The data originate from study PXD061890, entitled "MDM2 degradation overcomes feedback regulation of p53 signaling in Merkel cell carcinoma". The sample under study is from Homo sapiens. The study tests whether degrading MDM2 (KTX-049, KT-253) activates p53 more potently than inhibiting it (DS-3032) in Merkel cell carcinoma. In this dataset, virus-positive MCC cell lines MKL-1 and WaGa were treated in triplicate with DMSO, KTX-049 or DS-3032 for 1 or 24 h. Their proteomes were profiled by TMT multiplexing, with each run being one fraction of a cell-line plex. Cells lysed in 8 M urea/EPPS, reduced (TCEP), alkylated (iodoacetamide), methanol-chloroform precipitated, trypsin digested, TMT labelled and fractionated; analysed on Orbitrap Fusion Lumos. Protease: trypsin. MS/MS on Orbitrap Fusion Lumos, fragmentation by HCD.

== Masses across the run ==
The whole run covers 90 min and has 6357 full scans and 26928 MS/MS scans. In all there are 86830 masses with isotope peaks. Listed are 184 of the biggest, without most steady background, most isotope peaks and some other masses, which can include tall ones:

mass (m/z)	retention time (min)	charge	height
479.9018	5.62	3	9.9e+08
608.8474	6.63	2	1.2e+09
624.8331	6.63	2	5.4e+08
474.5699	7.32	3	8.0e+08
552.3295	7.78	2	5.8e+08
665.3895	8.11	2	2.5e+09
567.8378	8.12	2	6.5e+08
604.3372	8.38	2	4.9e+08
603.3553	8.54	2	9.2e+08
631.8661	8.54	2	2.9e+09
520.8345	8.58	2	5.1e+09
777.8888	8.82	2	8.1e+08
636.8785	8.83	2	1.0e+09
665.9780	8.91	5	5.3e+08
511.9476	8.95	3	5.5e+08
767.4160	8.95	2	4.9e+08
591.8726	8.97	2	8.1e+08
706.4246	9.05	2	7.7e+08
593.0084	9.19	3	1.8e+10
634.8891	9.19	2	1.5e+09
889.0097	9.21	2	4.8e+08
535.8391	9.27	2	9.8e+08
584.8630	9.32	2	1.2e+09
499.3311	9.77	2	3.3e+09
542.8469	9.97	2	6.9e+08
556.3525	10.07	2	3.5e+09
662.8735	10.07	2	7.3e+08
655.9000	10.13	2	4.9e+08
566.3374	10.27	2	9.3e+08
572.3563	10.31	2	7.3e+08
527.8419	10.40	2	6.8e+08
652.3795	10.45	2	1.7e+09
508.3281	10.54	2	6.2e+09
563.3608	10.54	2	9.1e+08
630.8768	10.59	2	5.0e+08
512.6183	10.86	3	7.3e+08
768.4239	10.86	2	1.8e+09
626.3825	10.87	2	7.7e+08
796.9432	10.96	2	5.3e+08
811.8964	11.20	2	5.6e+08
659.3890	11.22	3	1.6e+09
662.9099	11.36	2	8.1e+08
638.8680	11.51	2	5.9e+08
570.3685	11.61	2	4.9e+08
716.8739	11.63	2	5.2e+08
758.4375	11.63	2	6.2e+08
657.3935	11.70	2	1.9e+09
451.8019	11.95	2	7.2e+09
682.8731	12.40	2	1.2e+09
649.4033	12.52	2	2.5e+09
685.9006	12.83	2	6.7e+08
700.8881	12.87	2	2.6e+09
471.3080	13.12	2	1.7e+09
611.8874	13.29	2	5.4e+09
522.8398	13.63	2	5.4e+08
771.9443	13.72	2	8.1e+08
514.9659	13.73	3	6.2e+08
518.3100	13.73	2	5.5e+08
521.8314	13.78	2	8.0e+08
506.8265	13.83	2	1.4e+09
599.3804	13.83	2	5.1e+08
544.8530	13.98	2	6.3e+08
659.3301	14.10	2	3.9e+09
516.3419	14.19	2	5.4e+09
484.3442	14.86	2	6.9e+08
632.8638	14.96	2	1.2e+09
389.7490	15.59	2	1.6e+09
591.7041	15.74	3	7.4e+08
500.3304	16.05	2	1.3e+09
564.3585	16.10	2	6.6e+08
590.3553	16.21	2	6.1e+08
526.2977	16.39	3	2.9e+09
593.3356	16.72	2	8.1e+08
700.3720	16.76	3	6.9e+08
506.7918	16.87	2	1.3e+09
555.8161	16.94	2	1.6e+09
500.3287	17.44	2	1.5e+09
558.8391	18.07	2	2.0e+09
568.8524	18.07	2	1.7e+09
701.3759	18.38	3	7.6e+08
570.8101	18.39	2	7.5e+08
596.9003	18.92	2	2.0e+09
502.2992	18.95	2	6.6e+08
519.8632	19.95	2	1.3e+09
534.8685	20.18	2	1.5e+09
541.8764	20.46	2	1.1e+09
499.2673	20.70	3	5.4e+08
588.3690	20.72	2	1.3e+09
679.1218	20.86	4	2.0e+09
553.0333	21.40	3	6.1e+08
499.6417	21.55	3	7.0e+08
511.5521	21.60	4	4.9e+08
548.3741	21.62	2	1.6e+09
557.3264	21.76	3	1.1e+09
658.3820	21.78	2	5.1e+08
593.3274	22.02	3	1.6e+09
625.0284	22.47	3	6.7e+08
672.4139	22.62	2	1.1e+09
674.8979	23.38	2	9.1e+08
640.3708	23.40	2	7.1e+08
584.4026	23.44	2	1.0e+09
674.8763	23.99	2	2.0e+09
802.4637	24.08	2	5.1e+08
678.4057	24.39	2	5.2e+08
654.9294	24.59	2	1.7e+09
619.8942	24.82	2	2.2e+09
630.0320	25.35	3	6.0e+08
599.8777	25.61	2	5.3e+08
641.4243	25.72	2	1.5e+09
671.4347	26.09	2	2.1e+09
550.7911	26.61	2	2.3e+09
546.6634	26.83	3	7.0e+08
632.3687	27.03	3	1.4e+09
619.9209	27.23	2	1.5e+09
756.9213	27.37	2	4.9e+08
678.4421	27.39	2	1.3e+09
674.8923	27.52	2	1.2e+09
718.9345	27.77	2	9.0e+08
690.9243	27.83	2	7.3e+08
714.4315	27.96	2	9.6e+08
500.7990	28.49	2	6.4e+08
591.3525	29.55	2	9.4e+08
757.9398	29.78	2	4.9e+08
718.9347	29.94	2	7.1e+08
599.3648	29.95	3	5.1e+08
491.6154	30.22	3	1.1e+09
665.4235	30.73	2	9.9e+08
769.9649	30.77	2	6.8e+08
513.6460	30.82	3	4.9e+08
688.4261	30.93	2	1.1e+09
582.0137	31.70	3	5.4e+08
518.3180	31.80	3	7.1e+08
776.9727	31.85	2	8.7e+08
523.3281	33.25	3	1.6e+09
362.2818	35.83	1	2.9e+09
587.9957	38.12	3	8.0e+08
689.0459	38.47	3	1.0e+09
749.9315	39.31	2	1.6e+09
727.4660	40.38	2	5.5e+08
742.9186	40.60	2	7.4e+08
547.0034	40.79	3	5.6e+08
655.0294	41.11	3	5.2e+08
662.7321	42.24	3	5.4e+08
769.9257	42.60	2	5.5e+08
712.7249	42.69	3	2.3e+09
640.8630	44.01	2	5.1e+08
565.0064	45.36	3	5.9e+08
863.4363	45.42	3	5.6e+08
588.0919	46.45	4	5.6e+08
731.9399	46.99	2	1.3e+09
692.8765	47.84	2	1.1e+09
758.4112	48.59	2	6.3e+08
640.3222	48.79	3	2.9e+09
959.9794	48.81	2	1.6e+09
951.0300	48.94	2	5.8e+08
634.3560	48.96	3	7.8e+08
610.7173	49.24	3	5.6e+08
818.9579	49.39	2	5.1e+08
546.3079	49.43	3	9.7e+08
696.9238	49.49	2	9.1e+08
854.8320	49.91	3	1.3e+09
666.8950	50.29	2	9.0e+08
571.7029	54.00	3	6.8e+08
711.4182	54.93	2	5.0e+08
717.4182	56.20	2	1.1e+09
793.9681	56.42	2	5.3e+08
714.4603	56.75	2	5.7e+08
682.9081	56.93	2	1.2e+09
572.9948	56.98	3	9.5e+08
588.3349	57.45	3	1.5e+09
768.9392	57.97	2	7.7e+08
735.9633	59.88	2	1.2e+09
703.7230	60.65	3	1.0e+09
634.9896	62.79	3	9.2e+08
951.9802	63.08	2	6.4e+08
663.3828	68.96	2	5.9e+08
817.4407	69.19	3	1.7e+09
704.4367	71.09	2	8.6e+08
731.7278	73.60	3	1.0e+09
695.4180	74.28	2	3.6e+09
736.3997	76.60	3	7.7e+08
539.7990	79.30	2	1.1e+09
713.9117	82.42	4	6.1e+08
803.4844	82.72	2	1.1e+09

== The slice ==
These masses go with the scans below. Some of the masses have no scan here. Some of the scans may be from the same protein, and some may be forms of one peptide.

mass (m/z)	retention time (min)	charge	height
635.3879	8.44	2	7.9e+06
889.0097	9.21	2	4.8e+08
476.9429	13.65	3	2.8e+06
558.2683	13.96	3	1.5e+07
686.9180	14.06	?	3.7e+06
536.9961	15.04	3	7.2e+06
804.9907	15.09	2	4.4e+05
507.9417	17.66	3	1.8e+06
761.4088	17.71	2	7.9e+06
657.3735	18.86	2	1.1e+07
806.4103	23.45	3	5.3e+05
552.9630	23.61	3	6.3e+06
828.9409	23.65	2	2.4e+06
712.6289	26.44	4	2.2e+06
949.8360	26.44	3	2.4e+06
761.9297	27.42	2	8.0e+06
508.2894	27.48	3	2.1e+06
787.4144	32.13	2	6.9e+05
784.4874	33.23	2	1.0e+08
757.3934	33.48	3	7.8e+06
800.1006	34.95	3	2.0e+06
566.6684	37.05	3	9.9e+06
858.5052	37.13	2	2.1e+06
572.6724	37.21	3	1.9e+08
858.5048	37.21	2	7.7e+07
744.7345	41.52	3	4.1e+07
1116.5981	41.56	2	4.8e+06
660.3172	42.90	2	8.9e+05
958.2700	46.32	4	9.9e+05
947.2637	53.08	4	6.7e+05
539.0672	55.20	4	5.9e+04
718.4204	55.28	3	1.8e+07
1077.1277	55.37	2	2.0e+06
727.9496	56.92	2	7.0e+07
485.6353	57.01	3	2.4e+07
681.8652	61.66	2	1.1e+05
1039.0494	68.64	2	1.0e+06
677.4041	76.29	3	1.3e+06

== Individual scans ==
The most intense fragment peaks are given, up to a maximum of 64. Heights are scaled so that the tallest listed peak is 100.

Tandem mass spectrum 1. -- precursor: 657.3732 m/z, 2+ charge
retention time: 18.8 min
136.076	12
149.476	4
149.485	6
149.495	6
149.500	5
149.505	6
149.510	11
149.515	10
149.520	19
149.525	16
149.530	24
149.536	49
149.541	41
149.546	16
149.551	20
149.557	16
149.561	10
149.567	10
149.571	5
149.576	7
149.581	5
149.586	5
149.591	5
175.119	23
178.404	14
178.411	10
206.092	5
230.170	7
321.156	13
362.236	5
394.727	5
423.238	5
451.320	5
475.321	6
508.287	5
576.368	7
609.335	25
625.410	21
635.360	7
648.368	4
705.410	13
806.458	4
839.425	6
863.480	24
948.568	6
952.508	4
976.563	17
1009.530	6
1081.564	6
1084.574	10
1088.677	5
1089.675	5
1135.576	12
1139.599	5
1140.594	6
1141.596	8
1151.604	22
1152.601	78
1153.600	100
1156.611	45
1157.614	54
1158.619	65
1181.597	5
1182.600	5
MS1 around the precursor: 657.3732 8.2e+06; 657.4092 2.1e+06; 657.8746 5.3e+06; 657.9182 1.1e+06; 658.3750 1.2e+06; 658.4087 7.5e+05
Peak identities: 175.119 (y1 +R) | 508.287 (y4 +GLY) | 609.335 (y5 +T) | 839.425 (y7 +TE) | 952.508 (y8 +L) | 362.236 (b1 +[+304.2071]-G) | 475.321 (b2 +L) | 576.368 (b3 +T) | 705.410 (b4 +E) | 806.458 (b5 +T) | 863.480 (b6 +G) | 976.563 (b7 +L) | 321.156 (y2-17) | 948.568 (a7) | 648.368 (prec-18^2) | 136.076 (Imm-Y)
Rank 1: [+304.2071]-GLTETGLYR
P(correct): 99%
From: Rac GTPase-activating protein 1 (RACGAP1, Q9H0H5)

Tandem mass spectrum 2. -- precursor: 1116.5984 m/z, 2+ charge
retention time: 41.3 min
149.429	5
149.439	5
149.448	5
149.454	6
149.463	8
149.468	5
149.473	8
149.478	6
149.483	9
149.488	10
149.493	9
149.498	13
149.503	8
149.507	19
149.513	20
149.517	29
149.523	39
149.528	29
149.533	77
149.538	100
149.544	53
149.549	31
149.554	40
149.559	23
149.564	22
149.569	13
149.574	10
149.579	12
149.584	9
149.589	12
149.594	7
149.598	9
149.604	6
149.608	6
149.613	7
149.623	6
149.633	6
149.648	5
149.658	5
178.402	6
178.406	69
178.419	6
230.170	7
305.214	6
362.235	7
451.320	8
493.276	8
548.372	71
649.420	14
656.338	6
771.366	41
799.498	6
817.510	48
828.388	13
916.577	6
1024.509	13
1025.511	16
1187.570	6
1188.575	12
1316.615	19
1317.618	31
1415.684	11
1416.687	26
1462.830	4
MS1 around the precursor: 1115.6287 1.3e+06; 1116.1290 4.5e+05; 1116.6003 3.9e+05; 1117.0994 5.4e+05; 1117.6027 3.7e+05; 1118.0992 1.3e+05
Peak identities: 451.320 (y1 +K[+304.2071]) | 548.372 (y2 +P) | 649.420 (y3 +T) | 817.510 (y5 +PA) | 916.577 (y6 +V) | 362.235 (b1 +[+304.2071]-G) | 493.276 (b2 +M) | 656.338 (b3 +Y) | 771.366 (b4 +D) | 828.388 (b5 +G) | 1024.509 (b7 +PV) | 1187.570 (b8 +Y) | 1316.615 (b9 +E) | 1415.684 (b10 +V) | 799.498 (y5-18) | 305.214 (cleaved tag) | 1025.511 (b7 13C)
Rank 1: [+304.2071]-GMYDGPVYEVPATPK[+304.2071]
P(correct): 99%
From: Dihydropyrimidinase-related protein 1 (CRMP1, Q14194)

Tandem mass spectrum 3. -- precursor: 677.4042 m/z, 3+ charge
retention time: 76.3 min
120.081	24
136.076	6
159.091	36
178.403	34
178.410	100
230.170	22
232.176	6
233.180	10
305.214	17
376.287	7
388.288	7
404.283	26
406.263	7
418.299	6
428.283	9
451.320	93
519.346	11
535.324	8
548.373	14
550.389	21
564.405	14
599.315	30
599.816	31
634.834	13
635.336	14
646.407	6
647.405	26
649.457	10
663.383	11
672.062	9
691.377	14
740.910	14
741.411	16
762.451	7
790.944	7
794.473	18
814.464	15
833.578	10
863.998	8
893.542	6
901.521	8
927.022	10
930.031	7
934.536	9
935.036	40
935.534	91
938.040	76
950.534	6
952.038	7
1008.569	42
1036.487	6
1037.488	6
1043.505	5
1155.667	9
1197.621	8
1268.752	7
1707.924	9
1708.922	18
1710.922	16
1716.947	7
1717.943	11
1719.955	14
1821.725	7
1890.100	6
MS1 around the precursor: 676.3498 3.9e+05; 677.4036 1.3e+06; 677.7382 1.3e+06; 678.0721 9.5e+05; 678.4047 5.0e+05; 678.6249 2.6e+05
Peak identities: 451.320 (y1 +K[+304.2071]) | 550.389 (y2 +V) | 649.457 (y3 +V) | 833.578 (y5 +AI) | 1155.667 (y8 +NAD[+21.9819]) | 1268.752 (y9 +L) | 404.283 (b1 +[+304.2071]-V) | 535.324 (b2 +M) | 663.383 (b3 +Q) | 762.451 (b4 +V) | 1197.621 (b8) | 376.287 (a1) | 305.214 (cleaved tag)
Rank 1: [+304.2071]-VMQVLNADAIVVK[+304.2071] plus a sodium ion in place of a proton (+21.982 Da), site not determined
P(correct): 90%
From: Staphylococcal nuclease domain-containing protein 1 (SND1, Q7KZF4)

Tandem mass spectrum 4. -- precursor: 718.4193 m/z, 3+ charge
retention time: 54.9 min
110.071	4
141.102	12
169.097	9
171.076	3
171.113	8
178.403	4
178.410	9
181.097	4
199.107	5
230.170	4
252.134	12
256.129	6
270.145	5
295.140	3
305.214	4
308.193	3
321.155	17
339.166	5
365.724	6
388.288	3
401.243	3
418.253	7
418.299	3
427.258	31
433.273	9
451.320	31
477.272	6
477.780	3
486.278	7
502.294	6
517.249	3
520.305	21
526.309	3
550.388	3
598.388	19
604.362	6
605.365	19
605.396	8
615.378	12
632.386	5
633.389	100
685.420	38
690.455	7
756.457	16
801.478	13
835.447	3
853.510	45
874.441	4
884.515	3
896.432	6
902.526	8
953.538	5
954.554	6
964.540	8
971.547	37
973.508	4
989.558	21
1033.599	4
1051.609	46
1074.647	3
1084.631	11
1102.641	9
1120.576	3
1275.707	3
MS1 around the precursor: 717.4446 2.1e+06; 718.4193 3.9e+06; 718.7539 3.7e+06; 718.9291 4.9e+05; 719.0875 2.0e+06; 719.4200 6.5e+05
Peak identities: 451.320 (y1 +K[+304.2071]) | 598.388 (y2 +F) | 685.420 (y3 +S) | 756.457 (y4 +A) | 853.510 (y5 +P) | 427.258 (y5^2) | 954.554 (y6 +T) | 477.780 (y6^2) | 1051.609 (y7 +P) | 526.309 (y7^2) | 433.273 (b1 +[+304.2071]-Q) | 520.305 (b2 +S) | 633.389 (b3 +L) | 801.478 (b5 +PA) | 902.526 (b6 +T) | 989.558 (b7 +S) | 1102.641 (b8 +I) | 418.253 (y5-18^2) | 1033.599 (y7-18) | 502.294 (b2-18) | 615.378 (b3-18) | 884.515 (b6-18) | 971.547 (b7-18) | 1084.631 (b8-18) | 605.396 (a3) | 1074.647 (a8) | 141.102 (PA-28 internal) | 169.097 (PA internal) | 171.113 (PT-28 internal) | 181.097 (PT-18 internal) | 199.107 (PT internal) | 252.134 (PAT-18 internal) | 256.129 (PAS internal) | 270.145 (PAT internal) | 305.214 (cleaved tag)
Rank 1: [+304.2071]-QSLPATSIPTPASFK[+304.2071]
P(correct): 99%
From: E3 SUMO-protein ligase RanBP2 (RANBP2, P49792)

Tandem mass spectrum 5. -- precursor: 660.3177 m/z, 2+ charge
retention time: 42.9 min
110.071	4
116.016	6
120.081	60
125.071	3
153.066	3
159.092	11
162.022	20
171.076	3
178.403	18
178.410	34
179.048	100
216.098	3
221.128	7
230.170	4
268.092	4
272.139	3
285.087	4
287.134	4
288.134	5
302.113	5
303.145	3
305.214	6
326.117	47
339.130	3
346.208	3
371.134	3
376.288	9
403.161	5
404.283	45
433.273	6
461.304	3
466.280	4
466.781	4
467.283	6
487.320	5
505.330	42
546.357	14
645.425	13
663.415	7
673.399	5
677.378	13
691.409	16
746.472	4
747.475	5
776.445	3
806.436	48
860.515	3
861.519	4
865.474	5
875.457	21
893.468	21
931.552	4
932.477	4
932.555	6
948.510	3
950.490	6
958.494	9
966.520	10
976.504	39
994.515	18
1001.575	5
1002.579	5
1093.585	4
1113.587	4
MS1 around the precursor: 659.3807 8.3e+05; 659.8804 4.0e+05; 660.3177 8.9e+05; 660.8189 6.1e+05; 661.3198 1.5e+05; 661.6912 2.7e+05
Peak identities: 179.048 (y1 +C[+57.0215]) | 326.117 (y2 +F) | 404.283 (b1 +[+304.2071]-V) | 505.330 (b2 +T) | 691.409 (b3 +W) | 806.436 (b4 +D) | 893.468 (b5 +S) | 994.515 (b6 +T) | 487.320 (b2-18) | 673.399 (b3-18) | 875.457 (b5-18) | 976.504 (b6-18) | 376.288 (a1) | 663.415 (a3) | 865.474 (a5) | 966.520 (a6) | 288.134 (TW internal) | 302.113 (WD internal) | 403.161 (TWD internal) | 120.081 (Imm-F) | 159.092 (Imm-W) | 305.214 (cleaved tag)
Rank 1: [+304.2071]-VTWDSTFC[+57.0215]
P(correct): 99%
From: Coronin-1B (CORO1B, Q9BR76)

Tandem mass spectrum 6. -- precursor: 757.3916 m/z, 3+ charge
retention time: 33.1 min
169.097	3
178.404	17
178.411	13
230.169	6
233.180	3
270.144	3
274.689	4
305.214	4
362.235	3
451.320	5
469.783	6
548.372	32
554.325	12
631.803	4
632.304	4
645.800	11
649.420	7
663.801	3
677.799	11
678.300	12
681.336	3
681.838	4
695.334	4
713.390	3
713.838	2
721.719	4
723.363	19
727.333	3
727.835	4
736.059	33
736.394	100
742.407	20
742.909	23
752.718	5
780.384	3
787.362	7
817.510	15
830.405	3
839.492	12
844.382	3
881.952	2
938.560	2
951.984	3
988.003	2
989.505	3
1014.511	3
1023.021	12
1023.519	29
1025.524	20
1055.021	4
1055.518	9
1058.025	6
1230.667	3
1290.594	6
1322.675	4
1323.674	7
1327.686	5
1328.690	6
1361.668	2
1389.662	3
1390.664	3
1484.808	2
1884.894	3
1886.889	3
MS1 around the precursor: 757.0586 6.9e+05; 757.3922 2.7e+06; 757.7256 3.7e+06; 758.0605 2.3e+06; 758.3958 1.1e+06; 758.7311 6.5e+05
Peak identities: nothing assigned
Rank 1: not identified

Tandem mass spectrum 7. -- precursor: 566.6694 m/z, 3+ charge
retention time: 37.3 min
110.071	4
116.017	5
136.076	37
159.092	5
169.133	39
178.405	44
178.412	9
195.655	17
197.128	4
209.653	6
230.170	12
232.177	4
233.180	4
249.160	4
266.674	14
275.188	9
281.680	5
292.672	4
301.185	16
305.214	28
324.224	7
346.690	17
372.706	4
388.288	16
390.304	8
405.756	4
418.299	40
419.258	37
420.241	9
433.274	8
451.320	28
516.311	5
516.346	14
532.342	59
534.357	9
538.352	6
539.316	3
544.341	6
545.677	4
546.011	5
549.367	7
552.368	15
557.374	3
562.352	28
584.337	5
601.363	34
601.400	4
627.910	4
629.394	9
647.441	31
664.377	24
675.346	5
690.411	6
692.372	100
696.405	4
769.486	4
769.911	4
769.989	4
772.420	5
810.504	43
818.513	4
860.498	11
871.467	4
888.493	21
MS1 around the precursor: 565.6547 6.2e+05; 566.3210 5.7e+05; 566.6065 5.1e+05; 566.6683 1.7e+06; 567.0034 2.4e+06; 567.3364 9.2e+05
Peak identities: 451.320 (y1 +K[+304.2071]) | 534.357 (y2 +T[-18.0106]) | 647.441 (y3 +I) | 324.224 (y3^2) | 810.504 (y4 +Y) | 405.756 (y4^2) | 418.299 (b1 +[+304.2071]-I) | 532.342 (b2 +N) | 692.372 (b3 +C[+57.0215]) | 888.493 (b5 +PV) | 516.346 (y2-18) | 675.346 (b3-17) | 871.467 (b5-17) | 390.304 (a1) | 664.377 (a3) | 860.498 (a5) | 169.133 (PV-28 internal) | 197.128 (PV internal) | 136.076 (Imm-Y) | 305.214 (cleaved tag)
Rank 1: [+304.2071]-INC[+57.0215]PVYIT[-18.0106]K[+304.2071]
P(correct): 75%
From: Dihydropyrimidinase-related protein 1 (CRMP1, Q14194), if the peptide is right

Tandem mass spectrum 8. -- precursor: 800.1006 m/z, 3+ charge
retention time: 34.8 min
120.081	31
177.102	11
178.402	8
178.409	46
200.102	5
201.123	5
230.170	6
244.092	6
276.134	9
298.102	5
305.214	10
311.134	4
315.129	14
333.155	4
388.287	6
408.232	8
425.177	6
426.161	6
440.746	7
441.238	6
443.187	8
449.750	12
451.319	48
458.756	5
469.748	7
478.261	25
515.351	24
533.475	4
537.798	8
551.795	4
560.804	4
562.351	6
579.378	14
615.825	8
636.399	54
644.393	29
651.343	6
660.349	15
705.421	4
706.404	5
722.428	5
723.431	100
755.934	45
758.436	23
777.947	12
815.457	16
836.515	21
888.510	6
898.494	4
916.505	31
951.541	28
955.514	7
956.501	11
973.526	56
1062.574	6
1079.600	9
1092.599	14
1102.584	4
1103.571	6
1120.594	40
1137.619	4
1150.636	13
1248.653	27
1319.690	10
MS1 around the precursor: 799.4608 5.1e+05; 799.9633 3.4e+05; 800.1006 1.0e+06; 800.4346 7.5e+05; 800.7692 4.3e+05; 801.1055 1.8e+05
Peak identities: 451.319 (y1 +K[+304.2071]) | 579.378 (y2 +Q) | 636.399 (y3 +G) | 723.431 (y4 +S) | 836.515 (y5 +I) | 951.541 (y6 +D) | 1079.600 (y7 +Q) | 1150.636 (y8 +A) | 515.351 (b2 +[+304.2071]-PL) | 644.393 (b3 +E) | 758.436 (b4 +N) | 815.457 (b5 +G) | 916.505 (b6 +T) | 973.526 (b7 +G) | 1120.594 (b8 +F) | 1248.653 (b9 +Q) | 1319.690 (b10 +A) | 562.351 (y2-17) | 705.421 (y4-18) | 706.404 (y4-17) | 1062.574 (y7-17) | 898.494 (b6-18) | 955.514 (b7-18) | 956.501 (b7-17) | 1102.584 (b8-18) | 1103.571 (b8-17) | 888.510 (a6) | 1092.599 (a8) | 200.102 (QA internal) | 201.123 (IS internal) | 244.092 (EN internal) | 276.134 (FQ internal) | 315.129 (AQD internal) | 333.155 (GFQ internal) | 443.187 (QAQD internal) | 120.081 (Imm-F) | 305.214 (cleaved tag)
Rank 1: [+304.2071]-PLENGTGFQAQDISGQK[+304.2071]
P(correct): 99%
From: E3 SUMO-protein ligase RanBP2 (RANBP2, P49792)

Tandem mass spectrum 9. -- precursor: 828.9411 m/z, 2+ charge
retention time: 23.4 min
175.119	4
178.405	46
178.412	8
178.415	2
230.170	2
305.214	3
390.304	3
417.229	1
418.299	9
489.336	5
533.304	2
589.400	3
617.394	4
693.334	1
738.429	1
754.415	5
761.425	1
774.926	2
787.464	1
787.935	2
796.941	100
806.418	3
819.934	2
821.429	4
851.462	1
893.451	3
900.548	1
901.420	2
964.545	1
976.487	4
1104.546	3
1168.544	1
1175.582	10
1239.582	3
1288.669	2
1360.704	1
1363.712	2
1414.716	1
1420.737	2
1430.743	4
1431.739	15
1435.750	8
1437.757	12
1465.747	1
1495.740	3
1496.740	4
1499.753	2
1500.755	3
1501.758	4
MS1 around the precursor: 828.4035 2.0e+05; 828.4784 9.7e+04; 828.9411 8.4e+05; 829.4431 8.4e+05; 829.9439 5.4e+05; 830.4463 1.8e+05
Peak identities: 175.119 (y1 +R) | 533.304 (y5) | 693.334 (y6 +C[+57.0215]) | 806.418 (y7 +I) | 893.451 (y8 +S) | 1168.544 (y10 +QM[+15.9949]) | 1239.582 (y11 +A) | 418.299 (b1 +[+304.2071]-L) | 489.336 (b2 +A) | 617.394 (b3 +Q) | 851.462 (b5 +M[+15.9949]S) | 964.545 (b6 +I) | 976.487 (y9-64) | 1104.546 (y10-64) | 1175.582 (y11-64) | 787.464 (b5-64) | 900.548 (b6-64) | 1465.747 (b11-17) | 390.304 (a1) | 589.400 (a3) | 796.941 (prec-64^2) | 819.934 (prec-18^2) | 305.214 (cleaved tag)
Rank 1: [+304.2071]-LAQM[+15.9949]SIC[+57.0215]SSLAR
P(correct): 90%
From: 3'(2'),5'-bisphosphate nucleotidase 1 (BPNT1, O95861)

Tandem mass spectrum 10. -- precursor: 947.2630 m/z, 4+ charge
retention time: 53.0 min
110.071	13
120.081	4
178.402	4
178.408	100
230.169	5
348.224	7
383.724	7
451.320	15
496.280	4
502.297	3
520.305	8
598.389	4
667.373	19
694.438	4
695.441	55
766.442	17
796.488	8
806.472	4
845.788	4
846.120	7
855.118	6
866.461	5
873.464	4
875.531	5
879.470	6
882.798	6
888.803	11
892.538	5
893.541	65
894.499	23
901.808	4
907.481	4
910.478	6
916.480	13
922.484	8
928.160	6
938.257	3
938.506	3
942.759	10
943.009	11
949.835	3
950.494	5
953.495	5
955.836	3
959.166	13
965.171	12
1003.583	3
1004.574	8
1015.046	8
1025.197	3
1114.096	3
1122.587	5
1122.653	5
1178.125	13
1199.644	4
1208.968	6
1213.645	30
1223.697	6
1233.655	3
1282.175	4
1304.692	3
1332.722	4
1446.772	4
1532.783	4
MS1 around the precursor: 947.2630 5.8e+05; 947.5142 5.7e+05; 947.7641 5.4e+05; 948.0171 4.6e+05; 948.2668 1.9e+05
Peak identities: 451.320 (y1 +K[+304.2071]) | 598.389 (y2 +F) | 695.441 (y3 +P) | 348.224 (y3^2) | 796.488 (y4 +T) | 893.541 (y5 +P) | 1122.653 (y7 +TQ) | 1223.697 (y8 +T) | 879.470 (y13^2) | 1446.772 (y24^2) | 520.305 (b2 +[+304.2071]-TN) | 667.373 (b3 +F) | 766.442 (b4 +V) | 894.499 (b5 +Q) | 1122.587 (b7 +PM) | 866.461 (b13^2) | 1015.046 (b16^2 +PSL) | 1114.096 (b18^2 +PT) | 1178.125 (b19^2 +Q) | 1213.645 (b20^2 +A) | 1282.175 (b21^2 +H) | 855.118 (b21^3) | 888.803 (b22^3 +T) | 922.484 (b23^3 +T) | 965.171 (b24^3 +Q) | 875.531 (y5-18) | 1003.583 (y6-18) | 1004.574 (y6-17) | 502.297 (b2-18) | 942.759 (prec-18^4) | 943.009 (prec-17^4) | 496.280 (PSLPT internal) | 110.071 (Imm-H) | 120.081 (Imm-F)
Rank 1: [+304.2071]-TNFVQPMPGEGLRPSLPTQAHTTQPTPFK[+304.2071]
P(correct): 99%
From: E3 SUMO-protein ligase RanBP2 (RANBP2, P49792)

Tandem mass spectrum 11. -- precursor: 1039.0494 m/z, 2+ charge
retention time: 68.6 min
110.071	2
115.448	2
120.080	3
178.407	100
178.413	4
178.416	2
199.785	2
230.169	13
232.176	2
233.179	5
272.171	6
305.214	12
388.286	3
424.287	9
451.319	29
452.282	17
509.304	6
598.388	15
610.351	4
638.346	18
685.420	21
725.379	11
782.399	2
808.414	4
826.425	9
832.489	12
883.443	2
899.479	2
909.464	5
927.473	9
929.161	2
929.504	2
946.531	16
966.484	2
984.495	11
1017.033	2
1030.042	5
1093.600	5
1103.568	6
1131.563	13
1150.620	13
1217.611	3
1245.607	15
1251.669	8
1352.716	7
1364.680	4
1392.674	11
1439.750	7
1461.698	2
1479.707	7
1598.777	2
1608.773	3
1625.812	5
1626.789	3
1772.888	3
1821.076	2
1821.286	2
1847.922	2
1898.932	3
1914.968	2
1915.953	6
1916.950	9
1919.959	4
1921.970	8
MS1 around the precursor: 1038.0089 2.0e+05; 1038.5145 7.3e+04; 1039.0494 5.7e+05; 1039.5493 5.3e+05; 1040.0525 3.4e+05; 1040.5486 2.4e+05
Peak identities: 451.319 (y1 +K[+304.2071]) | 598.388 (y2 +F) | 685.420 (y3 +S) | 832.489 (y4 +F) | 946.531 (y5 +N) | 1093.600 (y6 +F) | 1150.620 (y7 +G) | 1251.669 (y8 +T) | 1352.716 (y9 +T) | 1439.750 (y10 +S) | 1625.812 (y12 +GE) | 452.282 (b1 +[+304.2071]-F) | 509.304 (b2 +G) | 638.346 (b3 +E) | 725.379 (b4 +S) | 826.425 (b5 +T) | 927.473 (b6 +T) | 984.495 (b7 +G) | 1131.563 (b8 +F) | 1245.607 (b9 +N) | 1392.674 (b10 +F) | 1479.707 (b11 +S) | 1626.789 (b12 +F) | 929.504 (y5-17) | 808.414 (b5-18) | 909.464 (b6-18) | 966.484 (b7-18) | 1461.698 (b11-18) | 1608.773 (b12-18) | 424.287 (a1) | 610.351 (a3) | 899.479 (a6) | 1103.568 (a8) | 1217.611 (a9) | 1364.680 (a10) | 1598.777 (a12) | 1030.042 (prec-18^2) | 120.080 (Imm-F) | 305.214 (cleaved tag)
Rank 1: [+304.2071]-FGESTTGFNFSFK[+304.2071]
P(correct): 99%
From: E3 SUMO-protein ligase RanBP2 (RANBP2, P49792)

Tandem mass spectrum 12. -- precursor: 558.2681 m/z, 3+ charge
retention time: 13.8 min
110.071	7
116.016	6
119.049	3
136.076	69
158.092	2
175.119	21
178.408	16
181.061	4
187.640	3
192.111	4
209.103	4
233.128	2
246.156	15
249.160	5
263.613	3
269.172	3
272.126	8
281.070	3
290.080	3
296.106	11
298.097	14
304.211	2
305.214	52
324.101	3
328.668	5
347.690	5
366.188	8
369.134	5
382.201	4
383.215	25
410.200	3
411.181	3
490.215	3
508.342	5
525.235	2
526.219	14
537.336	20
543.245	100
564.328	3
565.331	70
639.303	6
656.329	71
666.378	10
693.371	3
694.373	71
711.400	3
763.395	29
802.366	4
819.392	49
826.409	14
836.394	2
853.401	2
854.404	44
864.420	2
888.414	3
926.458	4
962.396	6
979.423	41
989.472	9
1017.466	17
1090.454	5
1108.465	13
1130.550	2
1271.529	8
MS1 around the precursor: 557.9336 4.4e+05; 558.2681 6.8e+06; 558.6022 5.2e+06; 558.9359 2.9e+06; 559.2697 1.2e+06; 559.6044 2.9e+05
Peak identities: 175.119 (y1 +R) | 246.156 (y2 +A) | 383.215 (y3 +H) | 192.111 (y3^2) | 543.245 (y4 +C[+57.0215]) | 272.126 (y4^2) | 656.329 (y5 +I) | 328.668 (y5^2) | 819.392 (y6 +Y) | 410.200 (y6^2) | 979.423 (y7 +C[+57.0215]) | 490.215 (y7^2) | 1108.465 (y8 +E) | 1271.529 (y9 +Y) | 565.331 (b2 +[+304.2071]-PY) | 694.373 (b3 +E) | 854.404 (b4 +C[+57.0215]) | 1017.466 (b5 +Y) | 1130.550 (b6 +I) | 158.092 (y1-17) | 366.188 (y3-17) | 525.235 (y4-18) | 526.219 (y4-17) | 263.613 (y4-17^2) | 639.303 (y5-17) | 802.366 (y6-17) | 962.396 (y7-17) | 1090.454 (y8-18) | 836.394 (b4-18) | 537.336 (a2) | 666.378 (a3) | 826.409 (a4) | 989.472 (a5) | 209.103 (HA internal) | 290.080 (EC[+57.0215] internal) | 296.106 (C[+57.0215]Y-28 internal) | 298.097 (C[+57.0215]H internal) | 324.101 (C[+57.0215]Y internal) | 369.134 (C[+57.0215]HA internal) | 411.181 (IC[+57.0215]H internal) | 110.071 (Imm-H) | 136.076 (Imm-Y) | 305.214 (cleaved tag)
Rank 1: [+304.2071]-PYEC[+57.0215]YIC[+57.0215]HAR
P(correct): 99%
From: Transcriptional repressor CTCF (CTCF, P49711)

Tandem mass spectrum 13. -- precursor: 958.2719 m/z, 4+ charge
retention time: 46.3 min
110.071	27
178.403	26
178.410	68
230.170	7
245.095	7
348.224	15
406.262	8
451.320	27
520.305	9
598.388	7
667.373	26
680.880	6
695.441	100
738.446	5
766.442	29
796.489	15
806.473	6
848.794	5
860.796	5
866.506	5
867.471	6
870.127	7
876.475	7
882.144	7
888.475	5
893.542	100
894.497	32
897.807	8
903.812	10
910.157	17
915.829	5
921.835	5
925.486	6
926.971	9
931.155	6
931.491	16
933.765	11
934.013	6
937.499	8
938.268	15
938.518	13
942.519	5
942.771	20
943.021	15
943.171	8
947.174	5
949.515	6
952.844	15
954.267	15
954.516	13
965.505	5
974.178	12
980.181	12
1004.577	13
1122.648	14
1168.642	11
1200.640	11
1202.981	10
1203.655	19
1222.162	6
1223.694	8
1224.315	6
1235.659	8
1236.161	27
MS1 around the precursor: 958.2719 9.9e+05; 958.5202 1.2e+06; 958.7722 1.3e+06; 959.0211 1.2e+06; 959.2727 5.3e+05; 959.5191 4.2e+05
Peak identities: 451.320 (y1 +K[+304.2071]) | 598.388 (y2 +F) | 695.441 (y3 +P) | 348.224 (y3^2) | 796.489 (y4 +T) | 893.542 (y5 +P) | 1122.648 (y7 +TQ) | 1223.694 (y8 +T) | 680.880 (y9^2 +H) | 947.174 (y23^3) | 406.262 (b1 +[+304.2071]-T) | 520.305 (b2 +N) | 667.373 (b3 +F) | 766.442 (b4 +V) | 894.497 (b5 +Q) | 888.475 (b13^2) | 1004.577 (y6-17) | 738.446 (a4) | 866.506 (a5) | 245.095 (PM[+15.9949] internal) | 110.071 (Imm-H)
Rank 1: [+304.2071]-TNFVQPM[+15.9949]PGEGLR[+28.0313]PSLPTQAHTTQPTPFK[+304.2071]
P(correct): 50%
Alternatives: [+304.2071]-TNFVQPMP[+15.9949]GEGLR[+28.0313]PSLPTQAHTTQPTPFK[+304.2071] (20%)
From: E3 SUMO-protein ligase RanBP2 (RANBP2, P49792), if the peptide is right

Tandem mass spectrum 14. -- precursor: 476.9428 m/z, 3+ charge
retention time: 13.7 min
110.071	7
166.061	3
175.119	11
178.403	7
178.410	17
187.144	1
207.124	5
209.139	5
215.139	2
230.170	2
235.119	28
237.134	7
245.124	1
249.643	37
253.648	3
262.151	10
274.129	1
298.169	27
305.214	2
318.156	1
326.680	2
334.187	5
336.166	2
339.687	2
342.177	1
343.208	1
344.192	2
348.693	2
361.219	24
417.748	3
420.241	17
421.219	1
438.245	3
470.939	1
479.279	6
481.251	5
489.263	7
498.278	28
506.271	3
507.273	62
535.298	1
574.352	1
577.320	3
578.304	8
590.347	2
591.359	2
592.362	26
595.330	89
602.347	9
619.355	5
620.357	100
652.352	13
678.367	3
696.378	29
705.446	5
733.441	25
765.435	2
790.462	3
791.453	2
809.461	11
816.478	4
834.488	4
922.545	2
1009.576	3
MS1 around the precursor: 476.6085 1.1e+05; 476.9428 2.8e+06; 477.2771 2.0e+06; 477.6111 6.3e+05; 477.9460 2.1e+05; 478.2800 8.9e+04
Peak identities: 175.119 (y1 +R) | 262.151 (y2 +S) | 361.219 (y3 +V) | 498.278 (y4 +H) | 249.643 (y4^2) | 595.330 (y5 +P) | 298.169 (y5^2) | 696.378 (y6 +T) | 348.693 (y6^2) | 809.461 (y7 +I) | 922.545 (y8 +L) | 1009.576 (y9 +S) | 420.241 (b1 +[+304.2071]-D) | 507.273 (b2 +S) | 620.357 (b3 +L) | 733.441 (b4 +I) | 834.488 (b5 +T) | 245.124 (y2-17) | 343.208 (y3-18) | 344.192 (y3-17) | 481.251 (y4-17) | 577.320 (y5-18) | 578.304 (y5-17) | 678.367 (y6-18) | 339.687 (y6-18^2) | 791.453 (y7-18) | 489.263 (b2-18) | 602.347 (b3-18) | 816.478 (b5-18) | 479.279 (a2) | 592.362 (a3) | 705.446 (a4) | 470.939 (prec-18^3) | 187.144 (IT-28 internal) | 207.124 (PH-28 internal) | 209.139 (HV-28 internal) | 215.139 (IT internal) | 235.119 (PH internal) | 237.134 (HV internal) | 318.156 (TPH-18 internal) | 334.187 (PHV internal) | 336.166 (TPH internal) | 421.219 (PHVS internal) | 110.071 (Imm-H) | 305.214 (cleaved tag)
Rank 1: [+304.2071]-DSLITPHVSR
P(correct): 99%
From: E3 SUMO-protein ligase RanBP2 (RANBP2, P49792) (or a close relative)

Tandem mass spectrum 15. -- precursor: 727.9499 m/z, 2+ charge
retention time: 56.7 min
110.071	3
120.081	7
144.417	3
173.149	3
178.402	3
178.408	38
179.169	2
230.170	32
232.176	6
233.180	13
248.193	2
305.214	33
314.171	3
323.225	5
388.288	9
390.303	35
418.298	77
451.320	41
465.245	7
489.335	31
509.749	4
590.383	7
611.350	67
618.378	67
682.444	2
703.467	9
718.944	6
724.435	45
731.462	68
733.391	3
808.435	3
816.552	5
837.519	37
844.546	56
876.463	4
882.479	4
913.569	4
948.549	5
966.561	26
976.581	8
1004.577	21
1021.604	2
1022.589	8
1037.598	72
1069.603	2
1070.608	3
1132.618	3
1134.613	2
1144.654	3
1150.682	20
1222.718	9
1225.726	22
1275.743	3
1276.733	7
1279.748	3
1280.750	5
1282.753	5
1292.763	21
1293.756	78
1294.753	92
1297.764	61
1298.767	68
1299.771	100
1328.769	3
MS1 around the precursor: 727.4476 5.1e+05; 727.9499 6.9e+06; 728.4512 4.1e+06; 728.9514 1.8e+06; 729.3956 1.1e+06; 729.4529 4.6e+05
Peak identities: 451.320 (y1 +K[+304.2071]) | 611.350 (y2 +C[+57.0215]) | 724.435 (y3 +L) | 837.519 (y4 +L) | 966.561 (y5 +E) | 1037.598 (y6 +A) | 418.298 (b1 +[+304.2071]-I) | 489.335 (b2 +A) | 618.378 (b3 +E) | 731.462 (b4 +L) | 844.546 (b5 +L) | 1004.577 (b6 +C[+57.0215]) | 948.549 (y5-18) | 390.303 (a1) | 590.383 (a3) | 703.467 (a4) | 816.552 (a5) | 976.581 (a6) | 718.944 (prec-18^2) | 314.171 (AEL internal) | 305.214 (cleaved tag)
Rank 1: [+304.2071]-IAELLC[+57.0215]K[+304.2071]
P(correct): 95%
Alternatives: [+304.2071]-IAEILC[+57.0215]K[+304.2071] (5%)
From: E3 SUMO-protein ligase RanBP2 (RANBP2, P49792) (or a close relative)

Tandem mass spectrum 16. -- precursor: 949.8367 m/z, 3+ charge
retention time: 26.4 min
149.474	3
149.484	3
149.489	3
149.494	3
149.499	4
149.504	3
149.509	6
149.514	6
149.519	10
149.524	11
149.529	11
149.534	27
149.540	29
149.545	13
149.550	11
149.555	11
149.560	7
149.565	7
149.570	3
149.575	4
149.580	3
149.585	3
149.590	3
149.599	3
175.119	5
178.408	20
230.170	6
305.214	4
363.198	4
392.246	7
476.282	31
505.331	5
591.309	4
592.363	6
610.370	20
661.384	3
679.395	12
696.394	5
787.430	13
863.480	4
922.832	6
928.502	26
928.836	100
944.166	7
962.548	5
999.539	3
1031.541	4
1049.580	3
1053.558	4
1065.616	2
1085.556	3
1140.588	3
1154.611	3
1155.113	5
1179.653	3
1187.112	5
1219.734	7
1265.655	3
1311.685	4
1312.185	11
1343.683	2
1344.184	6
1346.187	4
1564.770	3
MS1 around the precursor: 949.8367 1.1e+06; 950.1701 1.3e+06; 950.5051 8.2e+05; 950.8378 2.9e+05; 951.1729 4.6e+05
Peak identities: 175.119 (y1 +R) | 363.198 (y3 +ST) | 476.282 (y4 +L) | 591.309 (y5 +D) | 787.430 (y7 +PV) | 1219.734 (y8 +K[+304.2071]) | 610.370 (y8^2) | 392.246 (b1 +[+304.2071]-S) | 505.331 (b2 +I) | 592.363 (b3 +S) | 679.395 (b4 +S) | 863.480 (b6 +PS) | 962.548 (b7 +V) | 1049.580 (b8 +S) | 1265.655 (b10 +SE) | 661.384 (b4-18) | 1564.770 (b13-64) | 928.502 (prec-64^3) | 944.166 (prec-17^3) | 305.214 (cleaved tag)
Rank 1: [+304.2071]-SISSPSVSSETM[+15.9949]DK[+304.2071]PVDLSTR
P(correct): 99%
From: E3 SUMO-protein ligase RanBP2 (RANBP2, P49792)

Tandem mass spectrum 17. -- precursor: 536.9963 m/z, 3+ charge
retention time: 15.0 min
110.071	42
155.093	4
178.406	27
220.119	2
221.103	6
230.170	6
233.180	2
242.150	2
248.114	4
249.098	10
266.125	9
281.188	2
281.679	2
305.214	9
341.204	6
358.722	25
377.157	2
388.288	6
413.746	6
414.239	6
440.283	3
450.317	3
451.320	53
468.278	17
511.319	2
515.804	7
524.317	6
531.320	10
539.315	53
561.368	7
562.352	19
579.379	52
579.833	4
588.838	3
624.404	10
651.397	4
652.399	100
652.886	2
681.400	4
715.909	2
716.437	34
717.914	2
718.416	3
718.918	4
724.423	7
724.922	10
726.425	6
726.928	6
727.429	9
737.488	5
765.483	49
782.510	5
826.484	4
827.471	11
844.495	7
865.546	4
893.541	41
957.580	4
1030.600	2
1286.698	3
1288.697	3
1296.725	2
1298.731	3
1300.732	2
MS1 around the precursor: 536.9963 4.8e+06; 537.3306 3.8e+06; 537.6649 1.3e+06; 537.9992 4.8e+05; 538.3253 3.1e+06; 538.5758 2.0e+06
Peak identities: 451.320 (y1 +K[+304.2071]) | 579.379 (y2 +Q) | 716.437 (y3 +H) | 358.722 (y3^2) | 844.495 (y4 +Q) | 957.580 (y5 +I) | 468.278 (b1 +[+304.2071]-Y) | 539.315 (b2 +A) | 652.399 (b3 +L) | 765.483 (b4 +I) | 893.541 (b5 +Q) | 1030.600 (b6 +H) | 515.804 (b6^2) | 579.833 (b7^2 +Q) | 561.368 (y2-18) | 562.352 (y2-17) | 281.679 (y2-17^2) | 826.484 (y4-18) | 827.471 (y4-17) | 414.239 (y4-17^2) | 440.283 (a1) | 511.319 (a2) | 624.404 (a3) | 737.488 (a4) | 865.546 (a5) | 531.320 (prec-17^3) | 242.150 (IQ internal) | 266.125 (QH internal) | 110.071 (Imm-H) | 305.214 (cleaved tag)
Rank 1: [+304.2071]-YALIQHQK[+304.2071]
P(correct): 99%
From: Transcriptional repressor CTCF (CTCF, P49711) (or a close relative)

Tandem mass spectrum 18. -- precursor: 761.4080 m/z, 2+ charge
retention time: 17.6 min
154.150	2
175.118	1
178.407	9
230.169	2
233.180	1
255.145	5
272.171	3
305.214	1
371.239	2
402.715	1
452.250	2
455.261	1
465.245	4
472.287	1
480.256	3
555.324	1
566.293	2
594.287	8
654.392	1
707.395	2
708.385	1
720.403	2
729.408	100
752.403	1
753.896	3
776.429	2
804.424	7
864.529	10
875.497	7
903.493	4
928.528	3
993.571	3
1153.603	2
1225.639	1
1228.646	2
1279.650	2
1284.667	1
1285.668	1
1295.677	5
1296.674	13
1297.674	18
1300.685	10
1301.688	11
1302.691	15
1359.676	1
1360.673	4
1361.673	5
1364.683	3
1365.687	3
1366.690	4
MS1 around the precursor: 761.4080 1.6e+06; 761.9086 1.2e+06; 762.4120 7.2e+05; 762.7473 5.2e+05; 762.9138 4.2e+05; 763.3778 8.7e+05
Peak identities: 175.118 (y1 +R) | 272.171 (y2 +P) | 371.239 (y3 +V) | 472.287 (y4 +T) | 928.528 (y8) | 465.245 (b1 +[+304.2071]-C[+57.0215]) | 594.287 (b2 +E) | 804.424 (b4 +PI) | 903.493 (b5 +V) | 255.145 (y2-17) | 455.261 (y4-17) | 555.324 (y5-64) | 654.392 (y6-64) | 864.529 (y8-64) | 993.571 (y9-64) | 566.293 (a2) | 776.429 (a4) | 875.497 (a5) | 729.408 (prec-64^2) | 752.403 (prec-18^2) | 305.214 (cleaved tag)
Rank 1: [+304.2071]-C[+57.0215]EPIVM[+15.9949]TVPR
P(correct): 90%
From: Coronin-1B (CORO1B, Q9BR76)

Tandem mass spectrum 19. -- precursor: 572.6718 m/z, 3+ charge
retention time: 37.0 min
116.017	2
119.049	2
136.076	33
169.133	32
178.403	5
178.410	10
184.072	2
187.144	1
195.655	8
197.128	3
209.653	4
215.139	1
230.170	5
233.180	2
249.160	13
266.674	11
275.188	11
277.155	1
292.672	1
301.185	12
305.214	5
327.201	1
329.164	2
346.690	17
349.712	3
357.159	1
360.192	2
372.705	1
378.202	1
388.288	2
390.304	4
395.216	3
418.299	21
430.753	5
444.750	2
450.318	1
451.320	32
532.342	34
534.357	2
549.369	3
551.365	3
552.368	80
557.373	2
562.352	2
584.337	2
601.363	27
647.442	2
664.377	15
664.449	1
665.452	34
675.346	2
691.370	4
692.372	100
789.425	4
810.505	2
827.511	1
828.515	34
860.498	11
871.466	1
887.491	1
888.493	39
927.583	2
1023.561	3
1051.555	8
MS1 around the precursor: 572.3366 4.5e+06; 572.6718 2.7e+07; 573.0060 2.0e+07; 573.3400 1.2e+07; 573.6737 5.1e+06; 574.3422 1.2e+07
Peak identities: 451.320 (y1 +K[+304.2071]) | 552.368 (y2 +T) | 665.452 (y3 +I) | 828.515 (y4 +Y) | 927.583 (y5 +V) | 418.299 (b1 +[+304.2071]-I) | 532.342 (b2 +N) | 692.372 (b3 +C[+57.0215]) | 789.425 (b4 +P) | 888.493 (b5 +V) | 1051.555 (b6 +Y) | 534.357 (y2-18) | 647.442 (y3-18) | 810.505 (y4-18) | 675.346 (b3-17) | 871.466 (b5-17) | 390.304 (a1) | 664.377 (a3) | 860.498 (a5) | 1023.561 (a6) | 169.133 (PV-28 internal) | 187.144 (IT-28 internal) | 197.128 (PV internal) | 215.139 (IT internal) | 249.160 (YI-28 internal) | 277.155 (YI internal) | 357.159 (C[+57.0215]PV internal) | 360.192 (PVY internal) | 378.202 (YIT internal) | 136.076 (Imm-Y) | 305.214 (cleaved tag)
Rank 1: [+304.2071]-INC[+57.0215]PVYITK[+304.2071]
P(correct): 99%
From: Dihydropyrimidinase-related protein 1 (CRMP1, Q14194)

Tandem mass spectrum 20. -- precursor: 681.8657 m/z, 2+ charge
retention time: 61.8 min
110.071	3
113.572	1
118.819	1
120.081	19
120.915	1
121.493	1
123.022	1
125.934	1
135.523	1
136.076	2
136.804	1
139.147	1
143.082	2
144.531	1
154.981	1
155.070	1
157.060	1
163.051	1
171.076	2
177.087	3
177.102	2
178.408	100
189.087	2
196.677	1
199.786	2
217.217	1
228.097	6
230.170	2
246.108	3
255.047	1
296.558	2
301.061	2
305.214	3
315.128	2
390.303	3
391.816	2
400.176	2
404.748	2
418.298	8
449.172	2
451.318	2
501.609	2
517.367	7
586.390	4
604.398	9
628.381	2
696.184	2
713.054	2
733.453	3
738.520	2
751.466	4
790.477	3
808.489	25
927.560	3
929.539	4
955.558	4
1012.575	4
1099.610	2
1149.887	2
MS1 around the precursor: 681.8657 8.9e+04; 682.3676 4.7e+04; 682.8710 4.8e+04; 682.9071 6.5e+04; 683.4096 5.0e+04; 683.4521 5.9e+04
Peak identities: 177.087 (y2 +TG) | 418.298 (b1 +[+304.2071]-I) | 517.367 (b2 +V) | 604.398 (b3 +S) | 751.466 (b4 +F) | 808.489 (b5 +G) | 955.558 (b6 +F) | 1012.575 (b7 +G) | 1099.610 (b8 +S) | 246.108 (y3-18) | 586.390 (b3-18) | 733.453 (b4-18) | 790.477 (b5-18) | 390.303 (a1) | 927.560 (a6) | 120.081 (Imm-F) | 305.214 (cleaved tag)
Rank 1: [+304.2071]-IVSFGFGSSTG
P(correct): 99%
From: E3 SUMO-protein ligase RanBP2 (RANBP2, P49792)

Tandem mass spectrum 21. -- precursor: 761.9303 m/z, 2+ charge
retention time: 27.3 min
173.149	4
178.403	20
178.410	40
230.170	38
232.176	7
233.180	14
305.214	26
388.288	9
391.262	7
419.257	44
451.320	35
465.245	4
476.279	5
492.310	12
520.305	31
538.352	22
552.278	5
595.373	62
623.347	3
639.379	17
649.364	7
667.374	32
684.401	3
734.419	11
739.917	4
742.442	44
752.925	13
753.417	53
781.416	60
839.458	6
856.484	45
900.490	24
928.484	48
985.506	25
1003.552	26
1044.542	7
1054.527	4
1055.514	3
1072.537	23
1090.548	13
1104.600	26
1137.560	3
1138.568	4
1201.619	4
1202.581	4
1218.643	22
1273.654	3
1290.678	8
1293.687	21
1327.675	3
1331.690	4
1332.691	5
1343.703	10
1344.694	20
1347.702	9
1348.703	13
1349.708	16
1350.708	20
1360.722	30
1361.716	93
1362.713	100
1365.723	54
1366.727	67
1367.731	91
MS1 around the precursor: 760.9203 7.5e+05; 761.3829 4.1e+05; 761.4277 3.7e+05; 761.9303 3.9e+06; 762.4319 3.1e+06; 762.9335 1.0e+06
Peak identities: 451.320 (y1 +K[+304.2071]) | 538.352 (y2 +S) | 595.373 (y3 +G) | 742.442 (y4 +F) | 856.484 (y5 +N) | 1003.552 (y6 +F) | 1104.600 (y7 +T) | 419.257 (b1 +[+304.2071]-N) | 520.305 (b2 +T) | 667.374 (b3 +F) | 781.416 (b4 +N) | 928.484 (b5 +F) | 985.506 (b6 +G) | 1072.537 (b7 +S) | 839.458 (y5-17) | 649.364 (b3-18) | 1054.527 (b7-18) | 1055.514 (b7-17) | 391.262 (a1) | 492.310 (a2) | 639.379 (a3) | 900.490 (a5) | 1044.542 (a7) | 752.925 (prec-18^2) | 753.417 (prec-17^2) | 305.214 (cleaved tag)
Rank 1: [+304.2071]-NTFNFGSK[+304.2071]
P(correct): 99%
From: E3 SUMO-protein ligase RanBP2 (RANBP2, P49792)

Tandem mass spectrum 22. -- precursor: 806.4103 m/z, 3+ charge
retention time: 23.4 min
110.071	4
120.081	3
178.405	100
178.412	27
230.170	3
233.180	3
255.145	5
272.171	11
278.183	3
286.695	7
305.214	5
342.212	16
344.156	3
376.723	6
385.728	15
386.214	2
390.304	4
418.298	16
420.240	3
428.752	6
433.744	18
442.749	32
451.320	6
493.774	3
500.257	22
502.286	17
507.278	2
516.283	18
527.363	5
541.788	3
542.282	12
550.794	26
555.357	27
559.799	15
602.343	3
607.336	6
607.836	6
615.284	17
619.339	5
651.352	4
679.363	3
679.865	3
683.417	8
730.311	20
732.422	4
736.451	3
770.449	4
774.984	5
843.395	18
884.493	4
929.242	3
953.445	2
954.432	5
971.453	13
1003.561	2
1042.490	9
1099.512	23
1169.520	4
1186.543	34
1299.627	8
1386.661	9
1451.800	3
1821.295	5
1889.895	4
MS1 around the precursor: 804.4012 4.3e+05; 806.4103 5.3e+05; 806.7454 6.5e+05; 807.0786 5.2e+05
Peak identities: 272.171 (y2 +PR) | 386.214 (y3 +N) | 500.257 (y4 +N) | 615.284 (y5 +D) | 730.311 (y6 +D) | 843.395 (y7 +I) | 971.453 (y8 +Q) | 1042.490 (y9 +A) | 1099.512 (y10 +G) | 1186.543 (y11 +S) | 1299.627 (y12 +L) | 1386.661 (y13 +S) | 418.298 (b1 +[+304.2071]-L) | 555.357 (b2 +H) | 278.183 (b2^2) | 683.417 (b3 +Q) | 342.212 (b3^2) | 770.449 (b4 +S) | 385.728 (b4^2) | 884.493 (b5 +N) | 442.749 (b5^2) | 516.283 (b6^2 +F) | 559.799 (b7^2 +S) | 255.145 (y2-17) | 953.445 (y8-18) | 954.432 (y8-17) | 1169.520 (y11-17) | 376.723 (b4-18^2) | 433.744 (b5-18^2) | 507.278 (b6-18^2) | 550.794 (b7-18^2) | 607.336 (b8-18^2) | 679.363 (b10-18^2) | 390.304 (a1) | 527.363 (a2) | 344.156 (SGAQ internal) | 110.071 (Imm-H) | 120.081 (Imm-F) | 305.214 (cleaved tag) | 607.836 (b8-18^2 13C) | 679.865 (b10-18^2 13C)
Rank 1: [+304.2071]-LHQSNFSLSGAQIDDNNPR
P(correct): 99%
From: Dihydropyrimidinase-related protein 1 (CRMP1, Q14194)

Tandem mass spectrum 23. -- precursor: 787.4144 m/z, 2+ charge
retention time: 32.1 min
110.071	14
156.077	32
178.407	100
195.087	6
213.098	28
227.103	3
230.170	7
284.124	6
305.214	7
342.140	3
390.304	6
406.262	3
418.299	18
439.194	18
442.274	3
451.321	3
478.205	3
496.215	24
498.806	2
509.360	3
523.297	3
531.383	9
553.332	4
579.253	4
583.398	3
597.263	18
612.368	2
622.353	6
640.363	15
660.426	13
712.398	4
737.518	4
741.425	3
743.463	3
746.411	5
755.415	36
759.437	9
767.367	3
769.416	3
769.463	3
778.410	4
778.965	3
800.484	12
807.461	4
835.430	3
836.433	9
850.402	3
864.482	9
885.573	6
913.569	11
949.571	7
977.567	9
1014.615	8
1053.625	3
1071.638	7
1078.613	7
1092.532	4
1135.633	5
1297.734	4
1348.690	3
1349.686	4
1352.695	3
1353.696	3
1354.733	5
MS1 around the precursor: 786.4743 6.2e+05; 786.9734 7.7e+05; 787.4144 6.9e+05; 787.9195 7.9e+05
Peak identities: 156.077 (y1 +H) | 213.098 (y2 +G) | 342.140 (y3 +E) | 439.194 (y4 +P) | 496.215 (y5 +G) | 597.263 (y6 +T) | 767.367 (y8 +GI) | 418.299 (b1 +[+304.2071]-I) | 531.383 (b2 +L) | 660.426 (b3 +E) | 807.461 (b4 +M[+15.9949]) | 864.482 (b5 +G) | 977.567 (b6 +I) | 1078.613 (b7 +T) | 1135.633 (b8 +G) | 195.087 (y2-18) | 478.205 (y5-18) | 579.253 (y6-18) | 850.402 (y9-64) | 1092.532 (y11-64) | 743.463 (b4-64) | 800.484 (b5-64) | 913.569 (b6-64) | 1014.615 (b7-64) | 1071.638 (b8-64) | 1297.734 (b10-64) | 390.304 (a1) | 949.571 (a6) | 755.415 (prec-64^2) | 778.410 (prec-18^2) | 227.103 (PE internal) | 284.124 (GPE internal) | 110.071 (Imm-H) | 305.214 (cleaved tag)
Rank 1: [+304.2071]-ILEM[+15.9949]GITGPEGH
P(correct): 99%
From: Dihydropyrimidinase-related protein 1 (CRMP1, Q14194)

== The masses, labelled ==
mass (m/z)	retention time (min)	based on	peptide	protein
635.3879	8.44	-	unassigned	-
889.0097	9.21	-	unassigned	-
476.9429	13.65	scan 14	[+304.2071]-DSLITPHVSR	RANBP2 (or a close relative)
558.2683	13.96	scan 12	[+304.2071]-PYEC[+57.0215]YIC[+57.0215]HAR	CTCF
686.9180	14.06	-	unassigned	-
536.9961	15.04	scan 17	[+304.2071]-YALIQHQK[+304.2071]	CTCF (or a close relative)
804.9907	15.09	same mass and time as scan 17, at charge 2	[+304.2071]-YALIQHQK[+304.2071]	CTCF (or a close relative)
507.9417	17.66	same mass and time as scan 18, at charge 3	[+304.2071]-C[+57.0215]EPIVM[+15.9949]TVPR	CORO1B
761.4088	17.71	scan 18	[+304.2071]-C[+57.0215]EPIVM[+15.9949]TVPR	CORO1B
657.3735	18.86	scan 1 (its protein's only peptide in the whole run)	[+304.2071]-GLTETGLYR	RACGAP1 (rests on one peptide)
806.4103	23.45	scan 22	[+304.2071]-LHQSNFSLSGAQIDDNNPR	CRMP1
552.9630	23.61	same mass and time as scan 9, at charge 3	[+304.2071]-LAQM[+15.9949]SIC[+57.0215]SSLAR	BPNT1
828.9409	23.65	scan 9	[+304.2071]-LAQM[+15.9949]SIC[+57.0215]SSLAR	BPNT1
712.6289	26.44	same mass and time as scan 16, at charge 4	[+304.2071]-SISSPSVSSETM[+15.9949]DK[+304.2071]PVDLSTR	RANBP2
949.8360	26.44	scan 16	[+304.2071]-SISSPSVSSETM[+15.9949]DK[+304.2071]PVDLSTR	RANBP2
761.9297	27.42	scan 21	[+304.2071]-NTFNFGSK[+304.2071]	RANBP2
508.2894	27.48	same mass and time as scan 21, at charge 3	[+304.2071]-NTFNFGSK[+304.2071]	RANBP2
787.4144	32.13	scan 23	[+304.2071]-ILEM[+15.9949]GITGPEGH	CRMP1
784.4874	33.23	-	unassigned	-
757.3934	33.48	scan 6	unassigned	-
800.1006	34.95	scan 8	[+304.2071]-PLENGTGFQAQDISGQK[+304.2071]	RANBP2
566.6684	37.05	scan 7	[+304.2071]-INC[+57.0215]PVYIT[-18.0106]K[+304.2071] (uncertain)	CRMP1, if the peptide is right
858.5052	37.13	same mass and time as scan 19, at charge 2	[+304.2071]-INC[+57.0215]PVYITK[+304.2071]	CRMP1
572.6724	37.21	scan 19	[+304.2071]-INC[+57.0215]PVYITK[+304.2071]	CRMP1
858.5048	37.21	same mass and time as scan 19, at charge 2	[+304.2071]-INC[+57.0215]PVYITK[+304.2071]	CRMP1
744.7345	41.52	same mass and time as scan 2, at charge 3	[+304.2071]-GMYDGPVYEVPATPK[+304.2071]	CRMP1
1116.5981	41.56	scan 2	[+304.2071]-GMYDGPVYEVPATPK[+304.2071]	CRMP1
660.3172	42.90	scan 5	[+304.2071]-VTWDSTFC[+57.0215]	CORO1B
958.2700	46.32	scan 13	[+304.2071]-TNFVQPM[+15.9949]PGEGLR[+28.0313]PSLPTQAHTTQPTPFK[+304.2071] (only a guess)	RANBP2, if the peptide is right
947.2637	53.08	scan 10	[+304.2071]-TNFVQPMPGEGLRPSLPTQAHTTQPTPFK[+304.2071]	RANBP2
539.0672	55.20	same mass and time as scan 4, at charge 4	[+304.2071]-QSLPATSIPTPASFK[+304.2071]	RANBP2
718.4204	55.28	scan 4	[+304.2071]-QSLPATSIPTPASFK[+304.2071]	RANBP2
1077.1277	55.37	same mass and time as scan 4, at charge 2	[+304.2071]-QSLPATSIPTPASFK[+304.2071]	RANBP2
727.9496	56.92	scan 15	[+304.2071]-IAELLC[+57.0215]K[+304.2071]	RANBP2 (or a close relative)
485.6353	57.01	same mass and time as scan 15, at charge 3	[+304.2071]-IAELLC[+57.0215]K[+304.2071]	RANBP2 (or a close relative)
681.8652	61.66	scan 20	[+304.2071]-IVSFGFGSSTG	RANBP2
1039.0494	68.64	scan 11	[+304.2071]-FGESTTGFNFSFK[+304.2071]	RANBP2
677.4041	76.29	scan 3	[+304.2071]-VMQVLNADAIVVK[+304.2071] and a sodium ion in place of a proton (+21.982 Da), position not fixed by the fragments	SND1

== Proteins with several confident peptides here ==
- Scans 2, 19, 22 and 23: 4 peptides of Dihydropyrimidinase-related protein 1 (CRMP1, Q14194). These scans cover residues 212-223, 246-254, 497-511 and 534-552 of its 572 residues. Scan 7 may belong here too.
- Scans 4, 8, 10, 11, 14, 15, 16, 20 and 21: 9 peptides of E3 SUMO-protein ligase RanBP2 (RANBP2, P49792). These scans cover residues 100-106, 1004-1032, 1097-1104, 1508-1522, 1915-1931, 2260-2272, 2446-2455, 2802-2822 and 2837-2847 of its 3224 residues. 2 of the peptides could also come from a close relative. Scan 13 may belong here too.
- Scans 5 and 18: 2 peptides of Coronin-1B (CORO1B, Q9BR76). These scans cover residues 34-41 and 345-354 of its 489 residues.
- Scans 12 and 17: 2 peptides of Transcriptional repressor CTCF (CTCF, P49711). These scans cover residues 406-415 and 480-487 of its 727 residues. 1 of the peptides could also come from a close relative.